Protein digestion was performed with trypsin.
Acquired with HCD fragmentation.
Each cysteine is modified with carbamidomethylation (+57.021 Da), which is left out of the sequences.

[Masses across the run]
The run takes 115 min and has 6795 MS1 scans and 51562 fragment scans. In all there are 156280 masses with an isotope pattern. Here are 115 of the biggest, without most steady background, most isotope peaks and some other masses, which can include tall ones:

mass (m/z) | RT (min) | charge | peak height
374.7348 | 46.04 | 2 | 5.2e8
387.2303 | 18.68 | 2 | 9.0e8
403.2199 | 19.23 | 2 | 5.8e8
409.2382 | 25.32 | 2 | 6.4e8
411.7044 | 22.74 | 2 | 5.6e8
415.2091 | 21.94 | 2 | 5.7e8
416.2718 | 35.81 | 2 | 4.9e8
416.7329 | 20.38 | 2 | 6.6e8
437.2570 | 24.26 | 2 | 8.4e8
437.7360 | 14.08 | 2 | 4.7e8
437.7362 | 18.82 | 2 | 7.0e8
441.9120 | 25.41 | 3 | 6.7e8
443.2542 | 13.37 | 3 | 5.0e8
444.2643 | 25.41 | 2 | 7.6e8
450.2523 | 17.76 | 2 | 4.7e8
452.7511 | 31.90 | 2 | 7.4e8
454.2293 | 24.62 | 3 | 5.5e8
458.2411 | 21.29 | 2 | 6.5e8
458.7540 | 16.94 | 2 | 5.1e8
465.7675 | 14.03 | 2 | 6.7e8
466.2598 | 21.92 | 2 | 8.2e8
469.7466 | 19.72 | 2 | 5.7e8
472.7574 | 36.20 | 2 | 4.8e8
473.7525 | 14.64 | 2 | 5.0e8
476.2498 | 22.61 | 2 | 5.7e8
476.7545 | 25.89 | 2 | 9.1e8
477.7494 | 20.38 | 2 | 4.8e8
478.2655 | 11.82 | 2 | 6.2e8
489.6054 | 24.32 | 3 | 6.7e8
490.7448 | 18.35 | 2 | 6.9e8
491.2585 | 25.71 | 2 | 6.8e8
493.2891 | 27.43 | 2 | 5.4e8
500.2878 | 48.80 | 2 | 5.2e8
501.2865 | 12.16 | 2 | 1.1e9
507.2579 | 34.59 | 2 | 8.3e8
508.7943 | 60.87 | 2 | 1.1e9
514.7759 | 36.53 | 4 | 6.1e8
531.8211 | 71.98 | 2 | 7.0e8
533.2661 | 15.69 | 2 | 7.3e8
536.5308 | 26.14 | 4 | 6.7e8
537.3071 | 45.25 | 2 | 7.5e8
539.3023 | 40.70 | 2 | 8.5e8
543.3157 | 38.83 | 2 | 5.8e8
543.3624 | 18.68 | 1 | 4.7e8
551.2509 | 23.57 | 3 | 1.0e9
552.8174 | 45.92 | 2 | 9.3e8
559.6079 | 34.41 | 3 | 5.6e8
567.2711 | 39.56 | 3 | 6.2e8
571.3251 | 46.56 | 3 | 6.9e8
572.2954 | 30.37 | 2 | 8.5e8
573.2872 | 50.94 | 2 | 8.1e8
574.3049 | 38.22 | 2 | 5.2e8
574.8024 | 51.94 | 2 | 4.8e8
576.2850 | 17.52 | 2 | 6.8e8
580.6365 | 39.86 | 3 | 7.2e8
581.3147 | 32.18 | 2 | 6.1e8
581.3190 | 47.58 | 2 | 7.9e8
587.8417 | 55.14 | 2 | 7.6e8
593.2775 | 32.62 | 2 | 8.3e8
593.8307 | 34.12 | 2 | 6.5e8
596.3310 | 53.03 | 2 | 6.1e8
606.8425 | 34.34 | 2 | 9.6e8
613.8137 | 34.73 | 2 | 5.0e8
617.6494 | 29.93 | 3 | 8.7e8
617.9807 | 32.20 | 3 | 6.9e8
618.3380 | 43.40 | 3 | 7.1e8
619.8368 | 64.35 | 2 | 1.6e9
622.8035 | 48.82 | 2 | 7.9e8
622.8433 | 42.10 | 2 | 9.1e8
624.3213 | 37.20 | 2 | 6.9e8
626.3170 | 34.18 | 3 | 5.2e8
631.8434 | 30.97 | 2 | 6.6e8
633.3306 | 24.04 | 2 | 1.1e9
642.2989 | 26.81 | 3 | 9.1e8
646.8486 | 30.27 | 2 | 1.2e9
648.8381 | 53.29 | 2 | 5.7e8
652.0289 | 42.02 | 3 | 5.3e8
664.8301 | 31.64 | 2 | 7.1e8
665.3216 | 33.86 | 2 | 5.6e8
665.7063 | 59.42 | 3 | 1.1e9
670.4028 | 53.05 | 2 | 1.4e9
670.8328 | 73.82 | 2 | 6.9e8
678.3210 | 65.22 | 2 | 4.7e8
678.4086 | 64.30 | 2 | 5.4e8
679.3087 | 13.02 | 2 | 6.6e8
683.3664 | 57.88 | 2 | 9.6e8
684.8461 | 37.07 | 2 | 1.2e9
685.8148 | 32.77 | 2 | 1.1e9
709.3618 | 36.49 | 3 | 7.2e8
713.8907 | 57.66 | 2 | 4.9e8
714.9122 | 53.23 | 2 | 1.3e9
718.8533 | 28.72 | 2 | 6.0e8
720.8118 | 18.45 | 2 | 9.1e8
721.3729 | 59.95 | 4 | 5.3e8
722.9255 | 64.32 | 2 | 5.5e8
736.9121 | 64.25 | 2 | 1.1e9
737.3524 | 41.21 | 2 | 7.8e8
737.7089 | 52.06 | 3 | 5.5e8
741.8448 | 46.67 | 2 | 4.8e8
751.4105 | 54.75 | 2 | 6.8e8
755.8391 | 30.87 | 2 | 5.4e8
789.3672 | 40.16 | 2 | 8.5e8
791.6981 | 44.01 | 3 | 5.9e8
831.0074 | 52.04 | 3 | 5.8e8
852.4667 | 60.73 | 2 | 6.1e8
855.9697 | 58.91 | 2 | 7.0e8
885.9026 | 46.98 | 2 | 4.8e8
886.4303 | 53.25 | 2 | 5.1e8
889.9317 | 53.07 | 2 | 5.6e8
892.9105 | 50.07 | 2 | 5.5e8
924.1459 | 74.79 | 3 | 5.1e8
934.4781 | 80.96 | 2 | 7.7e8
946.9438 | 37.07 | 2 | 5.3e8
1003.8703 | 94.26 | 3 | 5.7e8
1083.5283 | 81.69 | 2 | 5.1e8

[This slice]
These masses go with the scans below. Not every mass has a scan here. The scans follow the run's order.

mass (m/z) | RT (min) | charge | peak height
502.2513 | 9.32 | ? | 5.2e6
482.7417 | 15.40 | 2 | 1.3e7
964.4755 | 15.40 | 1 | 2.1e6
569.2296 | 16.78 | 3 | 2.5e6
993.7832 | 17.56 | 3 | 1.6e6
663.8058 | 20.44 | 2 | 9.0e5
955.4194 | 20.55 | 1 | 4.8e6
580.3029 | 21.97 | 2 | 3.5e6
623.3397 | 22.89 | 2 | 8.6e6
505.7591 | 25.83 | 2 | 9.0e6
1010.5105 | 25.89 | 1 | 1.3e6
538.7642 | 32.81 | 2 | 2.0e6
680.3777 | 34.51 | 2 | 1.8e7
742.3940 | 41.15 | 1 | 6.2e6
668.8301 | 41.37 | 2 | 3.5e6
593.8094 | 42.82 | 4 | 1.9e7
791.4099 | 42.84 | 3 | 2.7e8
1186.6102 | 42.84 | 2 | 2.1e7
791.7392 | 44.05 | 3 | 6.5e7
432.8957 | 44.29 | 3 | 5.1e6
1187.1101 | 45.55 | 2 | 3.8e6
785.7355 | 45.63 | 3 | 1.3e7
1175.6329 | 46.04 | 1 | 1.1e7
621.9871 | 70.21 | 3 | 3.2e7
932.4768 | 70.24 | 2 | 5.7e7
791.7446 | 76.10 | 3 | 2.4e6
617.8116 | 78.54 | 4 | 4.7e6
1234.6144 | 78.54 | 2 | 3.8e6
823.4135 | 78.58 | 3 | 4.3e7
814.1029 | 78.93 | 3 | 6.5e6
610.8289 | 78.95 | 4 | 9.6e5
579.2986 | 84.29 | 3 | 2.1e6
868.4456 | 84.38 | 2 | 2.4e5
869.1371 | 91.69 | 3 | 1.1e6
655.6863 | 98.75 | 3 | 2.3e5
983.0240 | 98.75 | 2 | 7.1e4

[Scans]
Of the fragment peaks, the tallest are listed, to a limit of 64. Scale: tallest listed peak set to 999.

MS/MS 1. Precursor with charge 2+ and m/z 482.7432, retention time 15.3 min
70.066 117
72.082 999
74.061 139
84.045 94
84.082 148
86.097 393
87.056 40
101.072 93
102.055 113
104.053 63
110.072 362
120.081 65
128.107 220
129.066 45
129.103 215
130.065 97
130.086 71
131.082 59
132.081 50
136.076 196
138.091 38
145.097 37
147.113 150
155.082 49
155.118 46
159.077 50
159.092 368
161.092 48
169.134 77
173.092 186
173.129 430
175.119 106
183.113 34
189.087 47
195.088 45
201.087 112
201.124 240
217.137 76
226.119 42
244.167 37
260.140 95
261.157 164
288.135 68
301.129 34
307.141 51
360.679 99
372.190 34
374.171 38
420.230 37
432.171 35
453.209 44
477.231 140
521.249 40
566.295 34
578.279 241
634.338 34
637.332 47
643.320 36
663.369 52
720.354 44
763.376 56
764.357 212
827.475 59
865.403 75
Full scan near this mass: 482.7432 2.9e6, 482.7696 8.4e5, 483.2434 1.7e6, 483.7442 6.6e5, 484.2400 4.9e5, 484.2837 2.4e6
Sequences that fit:
1) VTWTSENK 99%
Ions assigned:
y1: 147.11
y2: 261.16
y4: 477.23
y5: 578.28
y6: 764.36
y7: 865.40
b2: 201.12
y1-H2O: 129.10
y1-NH3: 130.09
y3-H2O: 372.19
y6-NH3++: 374.17
b2-H2O: 183.11
a2: 173.13
internal TS-CO: 161.09
internal TS: 189.09
internal TW-CO: 260.14
internal TW: 288.14
internal TSEN: 432.17
V immonium: 72.08
T immonium: 74.06
E-H2O immonium: 84.05
K-NH3 immonium: 84.08
N immonium: 87.06
E immonium: 102.06
W immonium: 159.09

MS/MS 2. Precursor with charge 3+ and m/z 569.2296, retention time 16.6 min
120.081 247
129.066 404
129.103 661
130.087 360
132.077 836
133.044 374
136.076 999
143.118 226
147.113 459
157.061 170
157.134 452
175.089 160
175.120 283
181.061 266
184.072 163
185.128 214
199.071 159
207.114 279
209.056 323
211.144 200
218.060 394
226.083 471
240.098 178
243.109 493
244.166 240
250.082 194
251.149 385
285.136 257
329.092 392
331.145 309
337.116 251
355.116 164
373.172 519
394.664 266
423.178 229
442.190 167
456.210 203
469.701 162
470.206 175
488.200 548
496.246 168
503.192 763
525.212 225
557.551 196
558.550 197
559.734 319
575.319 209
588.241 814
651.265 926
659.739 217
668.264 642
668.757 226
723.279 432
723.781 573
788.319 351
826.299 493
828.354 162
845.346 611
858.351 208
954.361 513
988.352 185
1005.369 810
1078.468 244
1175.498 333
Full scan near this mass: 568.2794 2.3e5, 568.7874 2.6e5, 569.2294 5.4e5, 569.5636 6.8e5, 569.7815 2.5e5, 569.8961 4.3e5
Sequences that fit:
1) NQQCGLCGHYDN[Ammonia-loss]EK 75%
Ions assigned:
y1: 147.11
y3: 373.17
y4: 488.20
y5: 651.27
y6: 788.32
y6++: 394.66
y7: 845.35
y7++: 423.18
y8: 1005.37
y8++: 503.19
y9++: 559.73
y10: 1175.50
y10++: 588.24
y11++: 668.26
b2: 243.11
y1-H2O: 129.10
y1-NH3: 130.09
y8-NH3: 988.35
y11-NH3++: 659.74
y12-H2O++: 723.28
y12-NH3++: 723.78
b2-NH3: 226.08
internal CG: 218.06
internal CGL: 331.15
C(cam) immonium: 133.04
Y immonium: 136.08

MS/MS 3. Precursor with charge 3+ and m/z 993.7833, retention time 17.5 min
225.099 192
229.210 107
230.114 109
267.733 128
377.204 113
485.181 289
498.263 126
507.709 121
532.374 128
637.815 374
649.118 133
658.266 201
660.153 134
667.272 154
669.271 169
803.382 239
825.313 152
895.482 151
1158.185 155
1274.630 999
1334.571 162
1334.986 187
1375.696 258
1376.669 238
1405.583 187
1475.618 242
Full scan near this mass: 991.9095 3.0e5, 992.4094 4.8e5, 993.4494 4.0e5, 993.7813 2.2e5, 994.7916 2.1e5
Sequences that fit:
1) HSEMPSSSSTTNSAAQTPSTSVTHSTTEK with an M+1 precursor 90%
Ions assigned:
y3: 377.20
y7: 803.38
y12: 1274.63
y12++: 637.82
y13: 1375.70
b2: 225.10
b4: 485.18
b6: 669.27
b13++: 667.27
b15: 1475.62
b8-H2O: 825.31
b13-H2O++: 658.27
internal QT: 230.11

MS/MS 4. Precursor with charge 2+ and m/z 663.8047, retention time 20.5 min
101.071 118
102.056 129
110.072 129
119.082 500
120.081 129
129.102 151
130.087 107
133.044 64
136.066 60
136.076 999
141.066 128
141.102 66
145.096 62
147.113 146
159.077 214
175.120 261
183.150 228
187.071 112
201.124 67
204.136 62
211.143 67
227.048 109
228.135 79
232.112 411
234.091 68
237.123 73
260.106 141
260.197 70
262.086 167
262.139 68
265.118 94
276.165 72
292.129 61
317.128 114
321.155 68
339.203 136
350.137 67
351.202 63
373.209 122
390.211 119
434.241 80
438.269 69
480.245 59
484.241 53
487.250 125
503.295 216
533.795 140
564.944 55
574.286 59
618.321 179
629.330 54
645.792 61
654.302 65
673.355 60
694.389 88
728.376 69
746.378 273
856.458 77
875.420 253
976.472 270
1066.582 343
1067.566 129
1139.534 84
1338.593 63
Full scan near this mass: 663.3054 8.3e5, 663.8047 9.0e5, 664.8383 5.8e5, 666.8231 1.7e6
Sequences that fit:
1) GEYTEQDLNTR with an M+1 precursor 99%
Ions assigned:
y1: 175.12
y2: 276.17
y3: 390.21
y4: 503.30
y5: 618.32
y6: 746.38
y7: 875.42
y8: 976.47
y9: 1139.53
b2: 187.07
b3: 350.14
y6-H2O: 728.38
a2: 159.08
p-H2O++: 654.30
Q immonium: 101.07
E immonium: 102.06
Y immonium: 136.08

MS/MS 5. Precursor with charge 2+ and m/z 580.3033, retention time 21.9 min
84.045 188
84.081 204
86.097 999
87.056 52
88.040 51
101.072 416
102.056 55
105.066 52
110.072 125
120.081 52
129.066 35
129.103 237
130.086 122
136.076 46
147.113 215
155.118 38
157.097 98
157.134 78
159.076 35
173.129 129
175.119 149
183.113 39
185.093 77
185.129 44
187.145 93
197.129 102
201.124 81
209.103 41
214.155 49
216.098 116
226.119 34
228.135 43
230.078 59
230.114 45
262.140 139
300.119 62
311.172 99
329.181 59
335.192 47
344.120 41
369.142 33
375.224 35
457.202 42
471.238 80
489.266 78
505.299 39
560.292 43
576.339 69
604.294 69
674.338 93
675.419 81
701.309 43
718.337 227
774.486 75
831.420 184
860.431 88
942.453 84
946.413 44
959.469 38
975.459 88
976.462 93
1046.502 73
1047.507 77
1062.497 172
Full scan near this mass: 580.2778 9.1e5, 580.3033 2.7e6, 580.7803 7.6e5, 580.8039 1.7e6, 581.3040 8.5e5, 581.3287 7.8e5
Sequences that fit:
1) LSQINDNLDK 99%
Ions assigned:
y1: 147.11
y2: 262.14
y3: 375.22
y4: 489.27
y5: 604.29
y6: 718.34
y7: 831.42
y9: 1046.50
b2: 201.12
b3: 329.18
y1-H2O: 129.10
y1-NH3: 130.09
y6-NH3: 701.31
y8-NH3: 942.45
y8-H2O++: 471.24
b2-H2O: 183.11
b3-H2O: 311.17
a2: 173.13
internal SQ: 216.10
internal IN: 228.14
internal ND: 230.08
internal NDN: 344.12
internal INDN: 457.20
Q-NH3 immonium: 84.05
K-NH3 immonium: 84.08
L/I immonium: 86.10
N immonium: 87.06
D immonium: 88.04
Q immonium: 101.07
y9 13C: 1047.51

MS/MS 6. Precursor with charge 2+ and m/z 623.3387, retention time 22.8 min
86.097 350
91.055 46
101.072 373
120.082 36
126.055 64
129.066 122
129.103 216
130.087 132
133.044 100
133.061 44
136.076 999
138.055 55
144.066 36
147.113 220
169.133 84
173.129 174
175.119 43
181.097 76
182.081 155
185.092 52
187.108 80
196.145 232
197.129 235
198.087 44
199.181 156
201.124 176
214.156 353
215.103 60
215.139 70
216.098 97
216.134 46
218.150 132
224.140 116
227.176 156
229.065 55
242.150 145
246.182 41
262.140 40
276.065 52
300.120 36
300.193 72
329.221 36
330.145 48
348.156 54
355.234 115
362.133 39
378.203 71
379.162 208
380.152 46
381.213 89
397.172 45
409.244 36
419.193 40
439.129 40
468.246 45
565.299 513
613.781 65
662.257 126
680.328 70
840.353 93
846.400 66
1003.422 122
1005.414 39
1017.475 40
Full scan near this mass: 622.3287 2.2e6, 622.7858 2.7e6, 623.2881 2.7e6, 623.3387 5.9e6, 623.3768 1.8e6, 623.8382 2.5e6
Sequences that fit: unidentified

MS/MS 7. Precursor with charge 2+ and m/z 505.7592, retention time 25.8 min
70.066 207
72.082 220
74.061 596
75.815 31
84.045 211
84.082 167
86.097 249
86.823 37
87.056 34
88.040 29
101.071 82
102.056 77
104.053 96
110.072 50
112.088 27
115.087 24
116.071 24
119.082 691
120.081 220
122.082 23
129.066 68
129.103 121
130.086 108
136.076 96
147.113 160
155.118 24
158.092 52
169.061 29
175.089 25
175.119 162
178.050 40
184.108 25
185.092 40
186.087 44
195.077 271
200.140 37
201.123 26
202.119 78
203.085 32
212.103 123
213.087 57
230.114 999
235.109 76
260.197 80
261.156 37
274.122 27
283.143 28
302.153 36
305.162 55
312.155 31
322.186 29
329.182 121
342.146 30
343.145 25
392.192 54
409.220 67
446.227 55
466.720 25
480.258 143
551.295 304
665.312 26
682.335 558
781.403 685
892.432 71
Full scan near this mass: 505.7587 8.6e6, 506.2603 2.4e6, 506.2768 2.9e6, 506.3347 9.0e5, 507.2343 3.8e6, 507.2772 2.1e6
Sequences that fit:
1) TQVMAASFR 99%
Ions assigned:
y1: 175.12
y2: 322.19
y3: 409.22
y4: 480.26
y5: 551.30
y6: 682.34
y7: 781.40
b2: 230.11
b3: 329.18
y1-NH3: 158.09
y2-NH3: 305.16
y3-NH3: 392.19
y6-NH3: 665.31
y8-NH3: 892.43
y8-H2O++: 446.23
b2-H2O: 212.10
b2-NH3: 213.09
b3-NH3: 312.16
a1: 74.06
a2: 202.12
internal MA-CO: 175.09
internal MA: 203.09
internal SF: 235.11
internal MAA: 274.12
internal VMA: 302.15
V immonium: 72.08
Q-NH3 immonium: 84.05
Q immonium: 101.07
M immonium: 104.05
R-NH3 immonium: 112.09
F immonium: 120.08

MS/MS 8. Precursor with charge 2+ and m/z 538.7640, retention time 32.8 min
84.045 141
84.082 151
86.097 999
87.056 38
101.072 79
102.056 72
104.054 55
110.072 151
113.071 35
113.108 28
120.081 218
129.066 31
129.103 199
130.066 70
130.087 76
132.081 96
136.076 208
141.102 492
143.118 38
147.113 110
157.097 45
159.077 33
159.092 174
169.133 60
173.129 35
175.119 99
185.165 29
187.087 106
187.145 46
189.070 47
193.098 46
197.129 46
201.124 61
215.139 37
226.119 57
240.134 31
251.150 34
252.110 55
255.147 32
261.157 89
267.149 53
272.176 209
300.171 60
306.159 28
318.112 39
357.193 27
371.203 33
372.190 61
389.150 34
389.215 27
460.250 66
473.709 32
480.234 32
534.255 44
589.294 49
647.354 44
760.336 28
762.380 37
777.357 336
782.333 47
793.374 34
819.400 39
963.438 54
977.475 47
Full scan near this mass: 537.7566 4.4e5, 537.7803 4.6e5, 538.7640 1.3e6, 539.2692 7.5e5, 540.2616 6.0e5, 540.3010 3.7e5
Sequences that fit:
1) LWGMEAQNK 99%
Ions assigned:
y1: 147.11
y2: 261.16
y3: 389.22
y4: 460.25
y5: 589.29
y7: 777.36
y8: 963.44
b2: 300.17
b3: 357.19
y1-H2O: 129.10
y1-NH3: 130.09
y3-H2O: 371.20
y3-NH3: 372.19
y7-NH3: 760.34
y8-NH3++: 473.71
a2: 272.18
internal GM: 189.07
internal GME: 318.11
internal GMEA: 389.15
E-H2O immonium: 84.05
K-NH3 immonium: 84.08
L/I immonium: 86.10
N immonium: 87.06
Q immonium: 101.07
E immonium: 102.06
M immonium: 104.05
W immonium: 159.09

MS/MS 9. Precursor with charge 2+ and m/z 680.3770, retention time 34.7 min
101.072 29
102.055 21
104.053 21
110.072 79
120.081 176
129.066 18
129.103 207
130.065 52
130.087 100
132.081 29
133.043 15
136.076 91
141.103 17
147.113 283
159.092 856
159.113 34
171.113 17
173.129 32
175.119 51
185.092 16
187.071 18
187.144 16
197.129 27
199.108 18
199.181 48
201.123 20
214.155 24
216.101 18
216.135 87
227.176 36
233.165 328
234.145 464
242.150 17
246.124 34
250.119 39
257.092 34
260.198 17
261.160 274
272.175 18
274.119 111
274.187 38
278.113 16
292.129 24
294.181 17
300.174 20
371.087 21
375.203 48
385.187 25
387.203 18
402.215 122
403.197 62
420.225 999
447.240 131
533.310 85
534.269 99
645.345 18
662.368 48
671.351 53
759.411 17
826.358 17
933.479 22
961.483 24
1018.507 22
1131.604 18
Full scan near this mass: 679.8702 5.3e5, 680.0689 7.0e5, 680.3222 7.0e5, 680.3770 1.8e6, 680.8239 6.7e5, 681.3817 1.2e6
Sequences that fit: unidentified

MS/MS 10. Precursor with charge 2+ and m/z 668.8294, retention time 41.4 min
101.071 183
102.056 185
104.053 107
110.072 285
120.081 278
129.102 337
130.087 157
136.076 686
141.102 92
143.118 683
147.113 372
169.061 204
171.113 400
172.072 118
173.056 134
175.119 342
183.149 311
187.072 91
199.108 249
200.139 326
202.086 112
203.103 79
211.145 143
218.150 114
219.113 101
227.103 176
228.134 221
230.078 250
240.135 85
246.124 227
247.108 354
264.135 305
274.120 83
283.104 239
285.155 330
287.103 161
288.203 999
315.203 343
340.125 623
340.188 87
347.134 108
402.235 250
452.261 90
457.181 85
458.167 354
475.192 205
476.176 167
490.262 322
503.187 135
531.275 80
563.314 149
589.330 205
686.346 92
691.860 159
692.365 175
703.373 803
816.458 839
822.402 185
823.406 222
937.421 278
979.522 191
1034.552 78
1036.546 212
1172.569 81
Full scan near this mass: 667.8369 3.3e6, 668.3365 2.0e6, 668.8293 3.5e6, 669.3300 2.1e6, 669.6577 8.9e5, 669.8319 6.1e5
Sequences that fit:
1) EGNGYINVSDLR 99%
Ions assigned:
y1: 175.12
y2: 288.20
y4: 490.26
y5: 589.33
y6: 703.37
y7: 816.46
y8: 979.52
y9: 1036.55
b2: 187.07
y6-NH3: 686.35
b2-H2O: 169.06
b3-H2O: 283.10
b4-H2O: 340.13
b5-H2O: 503.19
a1: 102.06
Y immonium: 136.08

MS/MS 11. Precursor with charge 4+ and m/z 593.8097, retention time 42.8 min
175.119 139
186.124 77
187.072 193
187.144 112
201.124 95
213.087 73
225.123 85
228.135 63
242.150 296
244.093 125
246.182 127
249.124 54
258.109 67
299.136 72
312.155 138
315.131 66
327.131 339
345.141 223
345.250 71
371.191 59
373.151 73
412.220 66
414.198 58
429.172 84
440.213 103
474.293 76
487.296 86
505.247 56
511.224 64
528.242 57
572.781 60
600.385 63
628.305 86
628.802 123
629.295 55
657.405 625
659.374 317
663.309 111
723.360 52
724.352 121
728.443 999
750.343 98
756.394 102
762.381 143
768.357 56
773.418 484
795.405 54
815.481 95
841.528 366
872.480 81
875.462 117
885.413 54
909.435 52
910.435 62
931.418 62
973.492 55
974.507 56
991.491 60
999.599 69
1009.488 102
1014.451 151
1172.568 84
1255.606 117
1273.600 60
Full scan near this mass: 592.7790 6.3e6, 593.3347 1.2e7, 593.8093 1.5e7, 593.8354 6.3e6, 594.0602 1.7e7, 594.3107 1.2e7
Sequences that fit:
1) LQESEVHSVYTLNVNGQEVVK 99%
Ions assigned:
y2: 246.18
y3: 345.25
y4: 474.29
y6: 659.37
y7: 773.42
y8: 872.48
b2: 242.15
b3: 371.19
b8: 910.44
b9: 1009.49
b9++: 505.25
b10: 1172.57
b11: 1273.60
y7-NH3: 756.39
b2-NH3: 225.12
b4-H2O: 440.21
b9-H2O: 991.49
b11-H2O: 1255.61
b11-H2O++: 628.31
b11-NH3++: 628.80
internal GQE: 315.13
internal GQEV: 414.20
internal NGQE: 429.17
Looks chimeric with: DAGTIAGLNVVR (2+), giving y1 175.12, b2 187.07, b3 244.09, b4 345.14, y4 487.30, y5 600.39, y6 657.41, y7 728.44, y8 841.53, y10 999.60

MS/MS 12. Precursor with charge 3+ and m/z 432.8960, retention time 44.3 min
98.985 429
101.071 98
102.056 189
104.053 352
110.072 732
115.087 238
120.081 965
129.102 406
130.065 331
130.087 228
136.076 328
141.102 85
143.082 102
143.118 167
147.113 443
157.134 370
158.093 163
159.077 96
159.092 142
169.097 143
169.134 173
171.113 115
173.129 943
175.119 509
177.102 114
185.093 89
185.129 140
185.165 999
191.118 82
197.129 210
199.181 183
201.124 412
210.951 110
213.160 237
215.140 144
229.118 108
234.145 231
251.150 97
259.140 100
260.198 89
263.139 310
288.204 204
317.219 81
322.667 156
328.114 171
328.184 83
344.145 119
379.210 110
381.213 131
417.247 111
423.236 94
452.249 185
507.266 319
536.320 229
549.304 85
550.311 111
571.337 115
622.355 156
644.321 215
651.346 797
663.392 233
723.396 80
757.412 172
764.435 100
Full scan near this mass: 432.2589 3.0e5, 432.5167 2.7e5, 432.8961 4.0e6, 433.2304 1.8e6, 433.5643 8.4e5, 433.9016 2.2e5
Sequences that fit:
1) PDDIVLHFNAR 65%
Ions assigned:
y1: 175.12
y4: 507.27
y5: 644.32
y5++: 322.67
y6: 757.41
y6++: 379.21
b3: 328.11
y1-NH3: 158.09
a2: 185.09
internal DDI: 344.15
H immonium: 110.07
F immonium: 120.08

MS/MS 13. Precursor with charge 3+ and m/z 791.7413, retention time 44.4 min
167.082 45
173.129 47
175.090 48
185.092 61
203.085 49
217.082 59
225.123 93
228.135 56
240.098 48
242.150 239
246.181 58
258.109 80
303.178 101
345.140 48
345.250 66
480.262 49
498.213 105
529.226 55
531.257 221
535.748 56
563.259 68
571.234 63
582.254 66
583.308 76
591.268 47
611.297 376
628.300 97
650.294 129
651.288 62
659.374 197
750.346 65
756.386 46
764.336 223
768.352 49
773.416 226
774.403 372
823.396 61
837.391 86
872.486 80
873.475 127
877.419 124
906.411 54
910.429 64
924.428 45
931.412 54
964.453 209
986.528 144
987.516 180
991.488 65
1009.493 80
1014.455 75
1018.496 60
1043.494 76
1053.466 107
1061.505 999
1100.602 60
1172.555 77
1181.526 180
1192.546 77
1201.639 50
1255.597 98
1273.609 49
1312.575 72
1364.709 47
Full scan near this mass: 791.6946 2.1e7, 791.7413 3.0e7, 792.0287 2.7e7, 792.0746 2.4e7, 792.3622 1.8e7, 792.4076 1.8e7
Relative to scan 11, the neutral mass is about 0.99 Da heavier. The peaks in common include that scan's b2, b8, b9, b10, b11, y2, y3 and y6. Moved by the same mass: scan 11's y7 to 774.40, y8 to 873.48.
Sequences that fit:
1) LQESEVHSVYTLNVN[Deamidated]GQEVVK 75%
2) LQESEVHSVYTLN[Deamidated]VNGQEVVK 20%
The doubt is over which residue is modified.
Ions assigned for the first candidate:
y2: 246.18
y3: 345.25
y3++: 173.13
y6: 659.37
y7: 774.40
y8: 873.48
y9: 987.52
y10: 1100.60
y11: 1201.64
y12: 1364.71
b2: 242.15
b7: 823.40
b8: 910.43
b9: 1009.49
b10: 1172.56
b11: 1273.61
y7-H2O: 756.39
b2-NH3: 225.12
b9-H2O: 991.49
b11-H2O: 1255.60
b11-H2O++: 628.30
b16-H2O++: 877.42
internal QES: 345.14

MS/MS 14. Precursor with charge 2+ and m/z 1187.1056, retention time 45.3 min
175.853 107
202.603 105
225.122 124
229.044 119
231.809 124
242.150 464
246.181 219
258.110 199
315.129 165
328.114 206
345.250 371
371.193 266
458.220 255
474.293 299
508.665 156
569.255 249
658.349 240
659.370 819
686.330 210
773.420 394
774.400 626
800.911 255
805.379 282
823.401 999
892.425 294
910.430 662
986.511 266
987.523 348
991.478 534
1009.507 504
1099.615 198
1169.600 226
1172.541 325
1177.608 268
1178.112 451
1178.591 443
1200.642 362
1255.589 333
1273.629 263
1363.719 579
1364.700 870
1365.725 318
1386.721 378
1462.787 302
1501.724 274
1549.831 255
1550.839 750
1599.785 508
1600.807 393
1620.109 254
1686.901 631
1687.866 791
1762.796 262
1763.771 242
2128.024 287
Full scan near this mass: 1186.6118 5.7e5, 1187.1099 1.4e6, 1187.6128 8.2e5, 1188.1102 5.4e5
Sequences that fit:
1) LQESEVHSVYTLNVNGQEVVK with an M+1 precursor 85%
Ions assigned:
y2: 246.18
y3: 345.25
y4: 474.29
y6: 659.37
y7: 773.42
y9: 986.51
y10: 1099.62
y11: 1200.64
y12: 1363.72
y13: 1462.79
y14: 1549.83
y15: 1686.90
b2: 242.15
b3: 371.19
b4: 458.22
b6: 686.33
b7: 823.40
b8: 910.43
b9: 1009.51
b10: 1172.54
b11: 1273.63
b14: 1599.79
b2-NH3: 225.12
b5-H2O: 569.26
b7-H2O: 805.38
b8-H2O: 892.43
b9-H2O: 991.48
b11-H2O: 1255.59
p-H2O++: 1177.61
p-NH3++: 1178.11
internal QE: 258.11
internal GQE: 315.13
y9 13C: 987.52
y14 13C: 1550.84

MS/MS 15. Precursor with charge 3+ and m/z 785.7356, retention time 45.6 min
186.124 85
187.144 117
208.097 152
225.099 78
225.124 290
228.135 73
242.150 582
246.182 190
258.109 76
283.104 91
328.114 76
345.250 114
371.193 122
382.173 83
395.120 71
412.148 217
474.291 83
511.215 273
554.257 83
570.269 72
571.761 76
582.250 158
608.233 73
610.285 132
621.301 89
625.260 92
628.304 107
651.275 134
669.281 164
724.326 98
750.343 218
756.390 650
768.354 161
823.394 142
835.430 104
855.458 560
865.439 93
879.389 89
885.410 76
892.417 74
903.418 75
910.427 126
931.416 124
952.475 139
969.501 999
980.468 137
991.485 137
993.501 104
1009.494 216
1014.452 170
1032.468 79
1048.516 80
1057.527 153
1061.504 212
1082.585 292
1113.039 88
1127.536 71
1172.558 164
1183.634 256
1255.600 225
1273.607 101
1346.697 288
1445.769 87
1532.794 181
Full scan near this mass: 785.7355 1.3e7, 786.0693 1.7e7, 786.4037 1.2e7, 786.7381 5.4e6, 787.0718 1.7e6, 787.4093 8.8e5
Relative to scan 11, this peptide measures about 17.02 Da lighter. The peaks in common include that scan's b3, b8, b9, b10, b11, y2, y3 and y4. Moved by the same mass: that scan's y7 to 756.39, y8 to 855.46.
Sequences that fit:
1) LQESEVHSVYTLNVN[Ammonia-loss]GQEVVK 55%
2) LQESEVHSVYTLNVNGQ[Ammonia-loss]EVVK 20%
The doubt is over which residue is modified.
Ions assigned for the first candidate:
y2: 246.18
y3: 345.25
y4: 474.29
y7: 756.39
y8: 855.46
y9: 969.50
y10: 1082.59
y11: 1183.63
y12: 1346.70
y13: 1445.77
y14: 1532.79
y15++: 835.43
y19++: 1057.53
b2: 242.15
b3: 371.19
b7: 823.39
b8: 910.43
b9: 1009.49
b10: 1172.56
b11: 1273.61
y9-NH3: 952.48
y19-H2O++: 1048.52
y20-NH3++: 1113.04
b2-NH3: 225.12
b8-H2O: 892.42
b9-H2O: 991.49
b11-H2O: 1255.60
b11-H2O++: 628.30
internal HS: 225.10
internal LN: 228.14
internal QE: 258.11
internal N[Ammonia-loss]GQ: 283.10
internal VN[Ammonia-loss]GQ: 382.17
internal N[Ammonia-loss]GQE: 412.15

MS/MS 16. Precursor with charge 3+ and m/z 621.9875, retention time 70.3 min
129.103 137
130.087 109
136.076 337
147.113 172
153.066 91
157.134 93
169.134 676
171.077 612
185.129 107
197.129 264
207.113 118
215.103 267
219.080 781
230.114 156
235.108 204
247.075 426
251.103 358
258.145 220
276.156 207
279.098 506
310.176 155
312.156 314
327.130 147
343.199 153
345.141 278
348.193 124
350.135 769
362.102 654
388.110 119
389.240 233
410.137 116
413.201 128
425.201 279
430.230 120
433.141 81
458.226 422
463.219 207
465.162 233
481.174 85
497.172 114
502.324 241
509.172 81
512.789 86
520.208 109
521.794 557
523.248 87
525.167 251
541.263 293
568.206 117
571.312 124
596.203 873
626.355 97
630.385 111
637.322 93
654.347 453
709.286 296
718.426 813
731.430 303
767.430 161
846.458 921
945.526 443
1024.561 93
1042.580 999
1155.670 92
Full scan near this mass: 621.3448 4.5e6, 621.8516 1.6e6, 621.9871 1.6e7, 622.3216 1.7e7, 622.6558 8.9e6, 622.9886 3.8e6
Sequences that fit:
1) DMDYAILPVDTQLIEK 99%
Ions assigned:
y1: 147.11
y2: 276.16
y3: 389.24
y4: 502.32
y5: 630.39
y6: 731.43
y7: 846.46
y8: 945.53
y9: 1042.58
y9++: 521.79
y10: 1155.67
b2: 247.08
b3: 362.10
b4: 525.17
b5: 596.20
b6: 709.29
y1-H2O: 129.10
y1-NH3: 130.09
y2-H2O: 258.15
y9-H2O: 1024.56
y9-H2O++: 512.79
a2: 219.08
a4: 497.17
a5: 568.21
internal AI-CO: 157.13
internal PV-CO: 169.13
internal AI: 185.13
internal PV: 197.13
internal YA-CO: 207.11
internal VD: 215.10
internal TQ: 230.11
internal YA: 235.11
internal DY-CO: 251.10
internal DY: 279.10
internal PVD: 312.16
internal DTQ-H2O: 327.13
internal TQL: 343.20
internal DTQ: 345.14
internal YAI: 348.19
internal DYA: 350.14
internal MDY: 410.14
internal PVDT: 413.20
internal DTQL: 458.23
internal DYAI: 463.22
internal MDYA: 481.17
internal PVDTQ: 541.26
internal PVDTQL: 654.35
Y immonium: 136.08

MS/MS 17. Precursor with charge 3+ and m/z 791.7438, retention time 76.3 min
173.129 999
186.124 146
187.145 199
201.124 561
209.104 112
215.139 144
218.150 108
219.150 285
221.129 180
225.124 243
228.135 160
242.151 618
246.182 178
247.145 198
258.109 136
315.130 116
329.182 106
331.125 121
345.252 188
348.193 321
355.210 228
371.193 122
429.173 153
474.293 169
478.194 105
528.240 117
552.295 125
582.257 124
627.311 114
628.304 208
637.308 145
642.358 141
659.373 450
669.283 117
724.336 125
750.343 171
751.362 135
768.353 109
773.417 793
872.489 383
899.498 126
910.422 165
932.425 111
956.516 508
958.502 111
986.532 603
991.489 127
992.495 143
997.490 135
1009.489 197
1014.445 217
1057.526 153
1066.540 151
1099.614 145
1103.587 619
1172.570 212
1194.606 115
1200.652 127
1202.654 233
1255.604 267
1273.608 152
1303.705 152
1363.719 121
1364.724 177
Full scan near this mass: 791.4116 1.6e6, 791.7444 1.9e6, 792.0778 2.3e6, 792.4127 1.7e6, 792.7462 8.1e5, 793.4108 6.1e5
Sequences that fit:
1) LQESEVHSVYTLNVNGQEVVK with an M+1 precursor 90%
Ions assigned:
y2: 246.18
y3: 345.25
y3++: 173.13
y4: 474.29
y6: 659.37
y7: 773.42
y8: 872.49
y9: 986.53
y10: 1099.61
y11: 1200.65
y12: 1363.72
b2: 242.15
b3: 371.19
b8: 910.42
b9: 1009.49
b10: 1172.57
b11: 1273.61
b11++: 637.31
y19-NH3++: 1057.53
b2-NH3: 225.12
b9-H2O: 991.49
b11-H2O: 1255.60
b11-H2O++: 628.30
internal TL-CO: 187.15
internal TL: 215.14
internal LN: 228.14
internal QE: 258.11
internal GQE: 315.13
internal TLN: 329.18
internal NGQE: 429.17
b9-H2O 13C: 992.50
y12 13C: 1364.72

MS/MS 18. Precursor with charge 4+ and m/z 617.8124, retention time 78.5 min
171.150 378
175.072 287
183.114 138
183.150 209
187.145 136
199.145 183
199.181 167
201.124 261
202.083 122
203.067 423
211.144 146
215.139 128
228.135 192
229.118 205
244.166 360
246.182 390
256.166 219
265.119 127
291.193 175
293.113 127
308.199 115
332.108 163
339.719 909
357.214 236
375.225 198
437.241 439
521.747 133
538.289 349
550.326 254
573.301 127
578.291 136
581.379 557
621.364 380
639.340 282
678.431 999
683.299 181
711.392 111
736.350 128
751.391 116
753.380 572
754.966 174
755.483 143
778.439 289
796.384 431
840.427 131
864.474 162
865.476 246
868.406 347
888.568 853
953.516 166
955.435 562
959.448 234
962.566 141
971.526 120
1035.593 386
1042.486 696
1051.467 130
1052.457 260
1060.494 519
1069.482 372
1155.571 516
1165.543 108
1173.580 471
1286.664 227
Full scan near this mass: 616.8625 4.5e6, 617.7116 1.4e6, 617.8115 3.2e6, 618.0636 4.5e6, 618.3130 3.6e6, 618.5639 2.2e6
Sequences that fit:
1) SDELTHLYTLILNSDNTYEVK 99%
Ions assigned:
y2: 246.18
y3: 375.23
y4: 538.29
y5: 639.34
y6: 753.38
y7: 868.41
y8: 955.44
y9: 1069.48
b2: 203.07
b3: 332.11
b6: 683.30
b7: 796.38
b8: 959.45
b9: 1060.49
b10: 1173.58
b11: 1286.66
y3-H2O: 357.21
y6-NH3: 736.35
y9-H2O: 1051.47
y9-NH3: 1052.46
y10-NH3: 1165.54
b9-H2O: 1042.49
b9-H2O++: 521.75
b10-H2O: 1155.57
b10-H2O++: 578.29
a2: 175.07
internal LT-CO: 187.15
internal EV-CO: 201.12
internal NS: 202.08
internal LT: 215.14
internal LN: 228.14
internal EV: 229.12
internal YT: 265.12
internal YE: 293.11

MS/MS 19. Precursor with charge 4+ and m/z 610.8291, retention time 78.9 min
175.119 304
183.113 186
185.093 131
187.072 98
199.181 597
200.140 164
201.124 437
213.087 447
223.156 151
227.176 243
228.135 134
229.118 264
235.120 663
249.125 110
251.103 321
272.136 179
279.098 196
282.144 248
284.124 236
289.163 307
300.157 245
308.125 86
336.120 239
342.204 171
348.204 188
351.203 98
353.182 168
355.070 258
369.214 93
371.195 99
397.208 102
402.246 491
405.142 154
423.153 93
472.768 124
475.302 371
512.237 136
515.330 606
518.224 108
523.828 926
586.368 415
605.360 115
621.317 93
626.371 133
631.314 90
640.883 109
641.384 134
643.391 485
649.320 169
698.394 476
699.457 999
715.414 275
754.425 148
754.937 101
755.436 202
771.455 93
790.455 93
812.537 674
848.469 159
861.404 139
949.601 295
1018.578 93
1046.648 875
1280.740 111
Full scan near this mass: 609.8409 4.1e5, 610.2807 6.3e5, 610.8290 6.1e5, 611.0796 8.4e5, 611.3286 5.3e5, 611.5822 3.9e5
Sequences that fit:
1) LIDYGSPDALDAYPHILALINR 99%
Ions assigned:
y1: 175.12
y2: 289.16
y3: 402.25
y4: 515.33
y5: 586.37
y6: 699.46
y7: 812.54
y8: 949.60
y8++: 475.30
y9: 1046.65
y9++: 523.83
y10++: 605.36
y11: 1280.74
y11++: 640.88
y12++: 698.39
y13++: 754.94
y14++: 790.46
b2: 227.18
b3: 342.20
b6: 649.32
b8: 861.40
y2-NH3: 272.14
b6-H2O: 631.31
a2: 199.18
internal SP: 185.09
internal DA: 187.07
internal IN-CO: 200.14
internal ID-CO: 201.12
internal PD: 213.09
internal IN: 228.14
internal ID: 229.12
internal PH: 235.12
internal DY-CO: 251.10
internal DY: 279.10
internal PDA: 284.12
internal DAL: 300.16
internal YGS: 308.13
internal DYG: 336.12
internal PHI: 348.20
internal ALDA: 371.20
internal PDAL: 397.21
internal DYGS: 423.15
internal PDALD: 512.24
y11++ 13C: 641.38

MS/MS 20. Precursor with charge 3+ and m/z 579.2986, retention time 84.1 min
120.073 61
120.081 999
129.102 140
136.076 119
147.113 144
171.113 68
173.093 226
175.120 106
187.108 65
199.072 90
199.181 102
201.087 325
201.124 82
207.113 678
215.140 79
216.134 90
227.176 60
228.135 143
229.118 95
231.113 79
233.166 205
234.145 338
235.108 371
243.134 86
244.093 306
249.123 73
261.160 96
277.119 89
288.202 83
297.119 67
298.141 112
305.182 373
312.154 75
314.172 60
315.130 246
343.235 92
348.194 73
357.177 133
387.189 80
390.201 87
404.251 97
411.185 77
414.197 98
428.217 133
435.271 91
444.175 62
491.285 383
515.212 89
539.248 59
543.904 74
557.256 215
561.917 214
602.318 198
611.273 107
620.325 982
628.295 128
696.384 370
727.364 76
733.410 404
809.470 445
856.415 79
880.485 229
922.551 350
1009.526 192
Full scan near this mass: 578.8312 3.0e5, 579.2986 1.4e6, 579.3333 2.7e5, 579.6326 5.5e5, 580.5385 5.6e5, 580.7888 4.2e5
Sequences that fit:
1) AEINEAVEFIESVASK 99%
Ions assigned:
y1: 147.11
y2: 234.15
y3: 305.18
y4: 404.25
y5: 491.29
y6: 620.33
y7: 733.41
y8: 880.49
y9: 1009.53
b2: 201.09
b3: 314.17
b4: 428.22
b5: 557.26
b6: 628.30
b7: 727.36
b8: 856.42
y1-H2O: 129.10
y2-H2O: 216.13
y6-H2O: 602.32
b4-NH3: 411.19
b5-H2O: 539.25
b6-NH3: 611.27
a2: 173.09
internal AV: 171.11
internal SV: 187.11
internal VE-CO: 201.12
internal EI-CO: 215.14
internal IN: 228.14
internal VE: 229.12
internal FI-CO: 233.17
internal EI: 243.13
internal NE: 244.09
internal EF-CO: 249.12
internal FI: 261.16
internal EF: 277.12
internal NEA-H2O: 297.12
internal NEA: 315.13
internal EIN: 357.18
internal ESVA: 387.19
internal EFI: 390.20
internal NEAV: 414.20
F immonium: 120.08

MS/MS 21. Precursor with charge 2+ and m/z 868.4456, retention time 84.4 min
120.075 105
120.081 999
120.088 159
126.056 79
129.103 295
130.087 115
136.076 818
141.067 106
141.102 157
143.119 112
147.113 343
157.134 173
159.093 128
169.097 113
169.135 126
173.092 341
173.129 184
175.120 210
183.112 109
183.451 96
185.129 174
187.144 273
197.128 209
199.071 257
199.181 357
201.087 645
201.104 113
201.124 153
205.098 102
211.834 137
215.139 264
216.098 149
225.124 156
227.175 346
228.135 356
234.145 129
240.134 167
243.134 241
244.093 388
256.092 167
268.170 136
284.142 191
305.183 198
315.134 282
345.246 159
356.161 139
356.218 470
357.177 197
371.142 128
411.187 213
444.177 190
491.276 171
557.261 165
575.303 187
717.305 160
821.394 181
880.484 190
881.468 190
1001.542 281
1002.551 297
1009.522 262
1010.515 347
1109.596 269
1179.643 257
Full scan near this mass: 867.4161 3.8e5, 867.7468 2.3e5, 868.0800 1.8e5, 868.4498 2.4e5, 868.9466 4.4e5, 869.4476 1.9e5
The same neutral mass as scan 20, in a different charge state and at about the same time. Recurring here: that scan's b2, b5, y1, y2, y3, y5, y8 and y9.
Sequences that fit:
1) AEINEAVEFIESVASK 99%
Ions assigned:
y1: 147.11
y2: 234.15
y3: 305.18
y5: 491.28
y8: 880.48
y9: 1009.52
y11: 1179.64
b2: 201.09
b5: 557.26
y1-H2O: 129.10
y1-NH3: 130.09
b4-NH3: 411.19
a2: 173.09
internal EIN: 357.18
F immonium: 120.08

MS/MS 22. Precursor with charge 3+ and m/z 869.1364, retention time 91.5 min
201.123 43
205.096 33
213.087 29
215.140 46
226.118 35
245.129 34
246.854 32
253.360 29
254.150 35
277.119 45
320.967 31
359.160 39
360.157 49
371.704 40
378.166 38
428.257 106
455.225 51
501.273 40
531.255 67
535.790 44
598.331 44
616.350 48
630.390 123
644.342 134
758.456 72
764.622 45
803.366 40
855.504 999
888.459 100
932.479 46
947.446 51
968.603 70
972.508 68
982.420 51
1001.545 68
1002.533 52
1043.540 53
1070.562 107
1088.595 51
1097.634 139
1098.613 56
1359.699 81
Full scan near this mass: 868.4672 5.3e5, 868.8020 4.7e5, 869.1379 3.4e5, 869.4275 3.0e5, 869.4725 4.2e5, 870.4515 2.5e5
Sequences that fit:
1) TPFGQLPFLSVDGFEIPQSAAILR with an M+2 precursor 90%
Ions assigned:
y6: 630.39
y7: 758.46
y8: 855.50
y8++: 428.26
y9: 968.60
y10: 1097.63
b5: 531.26
b6: 644.34
b8: 888.46
b9: 1001.55
b10: 1088.60
b13: 1359.70
b10-H2O: 1070.56
a6: 616.35
internal LS: 201.12
internal FG: 205.10
internal PQ: 226.12
internal PF: 245.13
internal FE: 277.12
internal PQSAA: 455.23

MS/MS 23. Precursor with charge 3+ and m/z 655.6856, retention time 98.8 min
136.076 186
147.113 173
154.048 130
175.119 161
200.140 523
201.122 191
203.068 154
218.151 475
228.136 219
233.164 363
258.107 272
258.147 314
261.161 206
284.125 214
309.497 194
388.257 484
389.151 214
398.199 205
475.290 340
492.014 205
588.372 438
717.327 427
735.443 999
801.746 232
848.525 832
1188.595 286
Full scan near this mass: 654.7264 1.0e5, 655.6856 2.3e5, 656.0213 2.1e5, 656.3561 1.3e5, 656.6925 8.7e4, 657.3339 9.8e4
Sequences that fit:
1) QEMQSLVDSVLFLSGLAK 99%
Ions assigned:
y1: 147.11
y2: 218.15
y4: 388.26
y5: 475.29
y6: 588.37
y7: 735.44
y8: 848.53
b2: 258.11
b3: 389.15
b6: 717.33
y2-H2O: 200.14
y2-NH3: 201.12
internal DS: 203.07
internal LF-CO: 233.16
internal LSG: 258.15
internal LF: 261.16

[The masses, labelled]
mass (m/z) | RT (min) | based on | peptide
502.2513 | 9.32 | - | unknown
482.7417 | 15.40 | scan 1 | VTWTSENK
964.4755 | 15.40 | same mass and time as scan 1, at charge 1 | VTWTSENK
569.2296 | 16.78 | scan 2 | NQQCGLCGHYDN[Ammonia-loss]EK (uncertain)
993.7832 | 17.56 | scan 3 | HSEMPSSSSTTNSAAQTPSTSVTHSTTEK with an M+1 precursor
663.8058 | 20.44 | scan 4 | GEYTEQDLNTR with an M+1 precursor
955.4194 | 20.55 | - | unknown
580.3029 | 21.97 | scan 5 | LSQINDNLDK
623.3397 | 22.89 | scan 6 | unknown
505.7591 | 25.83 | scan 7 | TQVMAASFR
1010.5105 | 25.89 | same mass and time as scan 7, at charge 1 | TQVMAASFR
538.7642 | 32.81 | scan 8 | LWGMEAQNK
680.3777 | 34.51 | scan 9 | unknown
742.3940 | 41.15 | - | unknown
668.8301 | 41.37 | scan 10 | EGNGYINVSDLR
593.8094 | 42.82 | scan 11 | LQESEVHSVYTLNVNGQEVVK
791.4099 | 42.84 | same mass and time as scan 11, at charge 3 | LQESEVHSVYTLNVNGQEVVK
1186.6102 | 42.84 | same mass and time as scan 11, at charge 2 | LQESEVHSVYTLNVNGQEVVK
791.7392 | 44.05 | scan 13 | LQESEVHSVYTLNVN[Deamidated]GQEVVK (site uncertain)
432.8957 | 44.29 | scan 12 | PDDIVLHFNAR (uncertain)
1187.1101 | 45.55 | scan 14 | LQESEVHSVYTLNVNGQEVVK with an M+1 precursor
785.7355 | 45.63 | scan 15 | LQESEVHSVYTLNVN[Ammonia-loss]GQEVVK (uncertain)
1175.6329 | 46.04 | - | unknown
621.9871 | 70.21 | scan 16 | DMDYAILPVDTQLIEK
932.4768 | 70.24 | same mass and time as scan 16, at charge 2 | DMDYAILPVDTQLIEK
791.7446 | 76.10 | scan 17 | LQESEVHSVYTLNVNGQEVVK with an M+1 precursor
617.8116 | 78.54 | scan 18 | SDELTHLYTLILNSDNTYEVK
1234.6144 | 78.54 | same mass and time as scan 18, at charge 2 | SDELTHLYTLILNSDNTYEVK
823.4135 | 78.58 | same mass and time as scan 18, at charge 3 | SDELTHLYTLILNSDNTYEVK
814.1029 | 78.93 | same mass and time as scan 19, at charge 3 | LIDYGSPDALDAYPHILALINR
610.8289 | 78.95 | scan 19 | LIDYGSPDALDAYPHILALINR
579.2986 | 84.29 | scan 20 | AEINEAVEFIESVASK
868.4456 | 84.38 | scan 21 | AEINEAVEFIESVASK
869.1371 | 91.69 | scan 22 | TPFGQLPFLSVDGFEIPQSAAILR with an M+2 precursor
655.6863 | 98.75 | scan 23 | QEMQSLVDSVLFLSGLAK
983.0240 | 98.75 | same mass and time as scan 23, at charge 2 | QEMQSLVDSVLFLSGLAK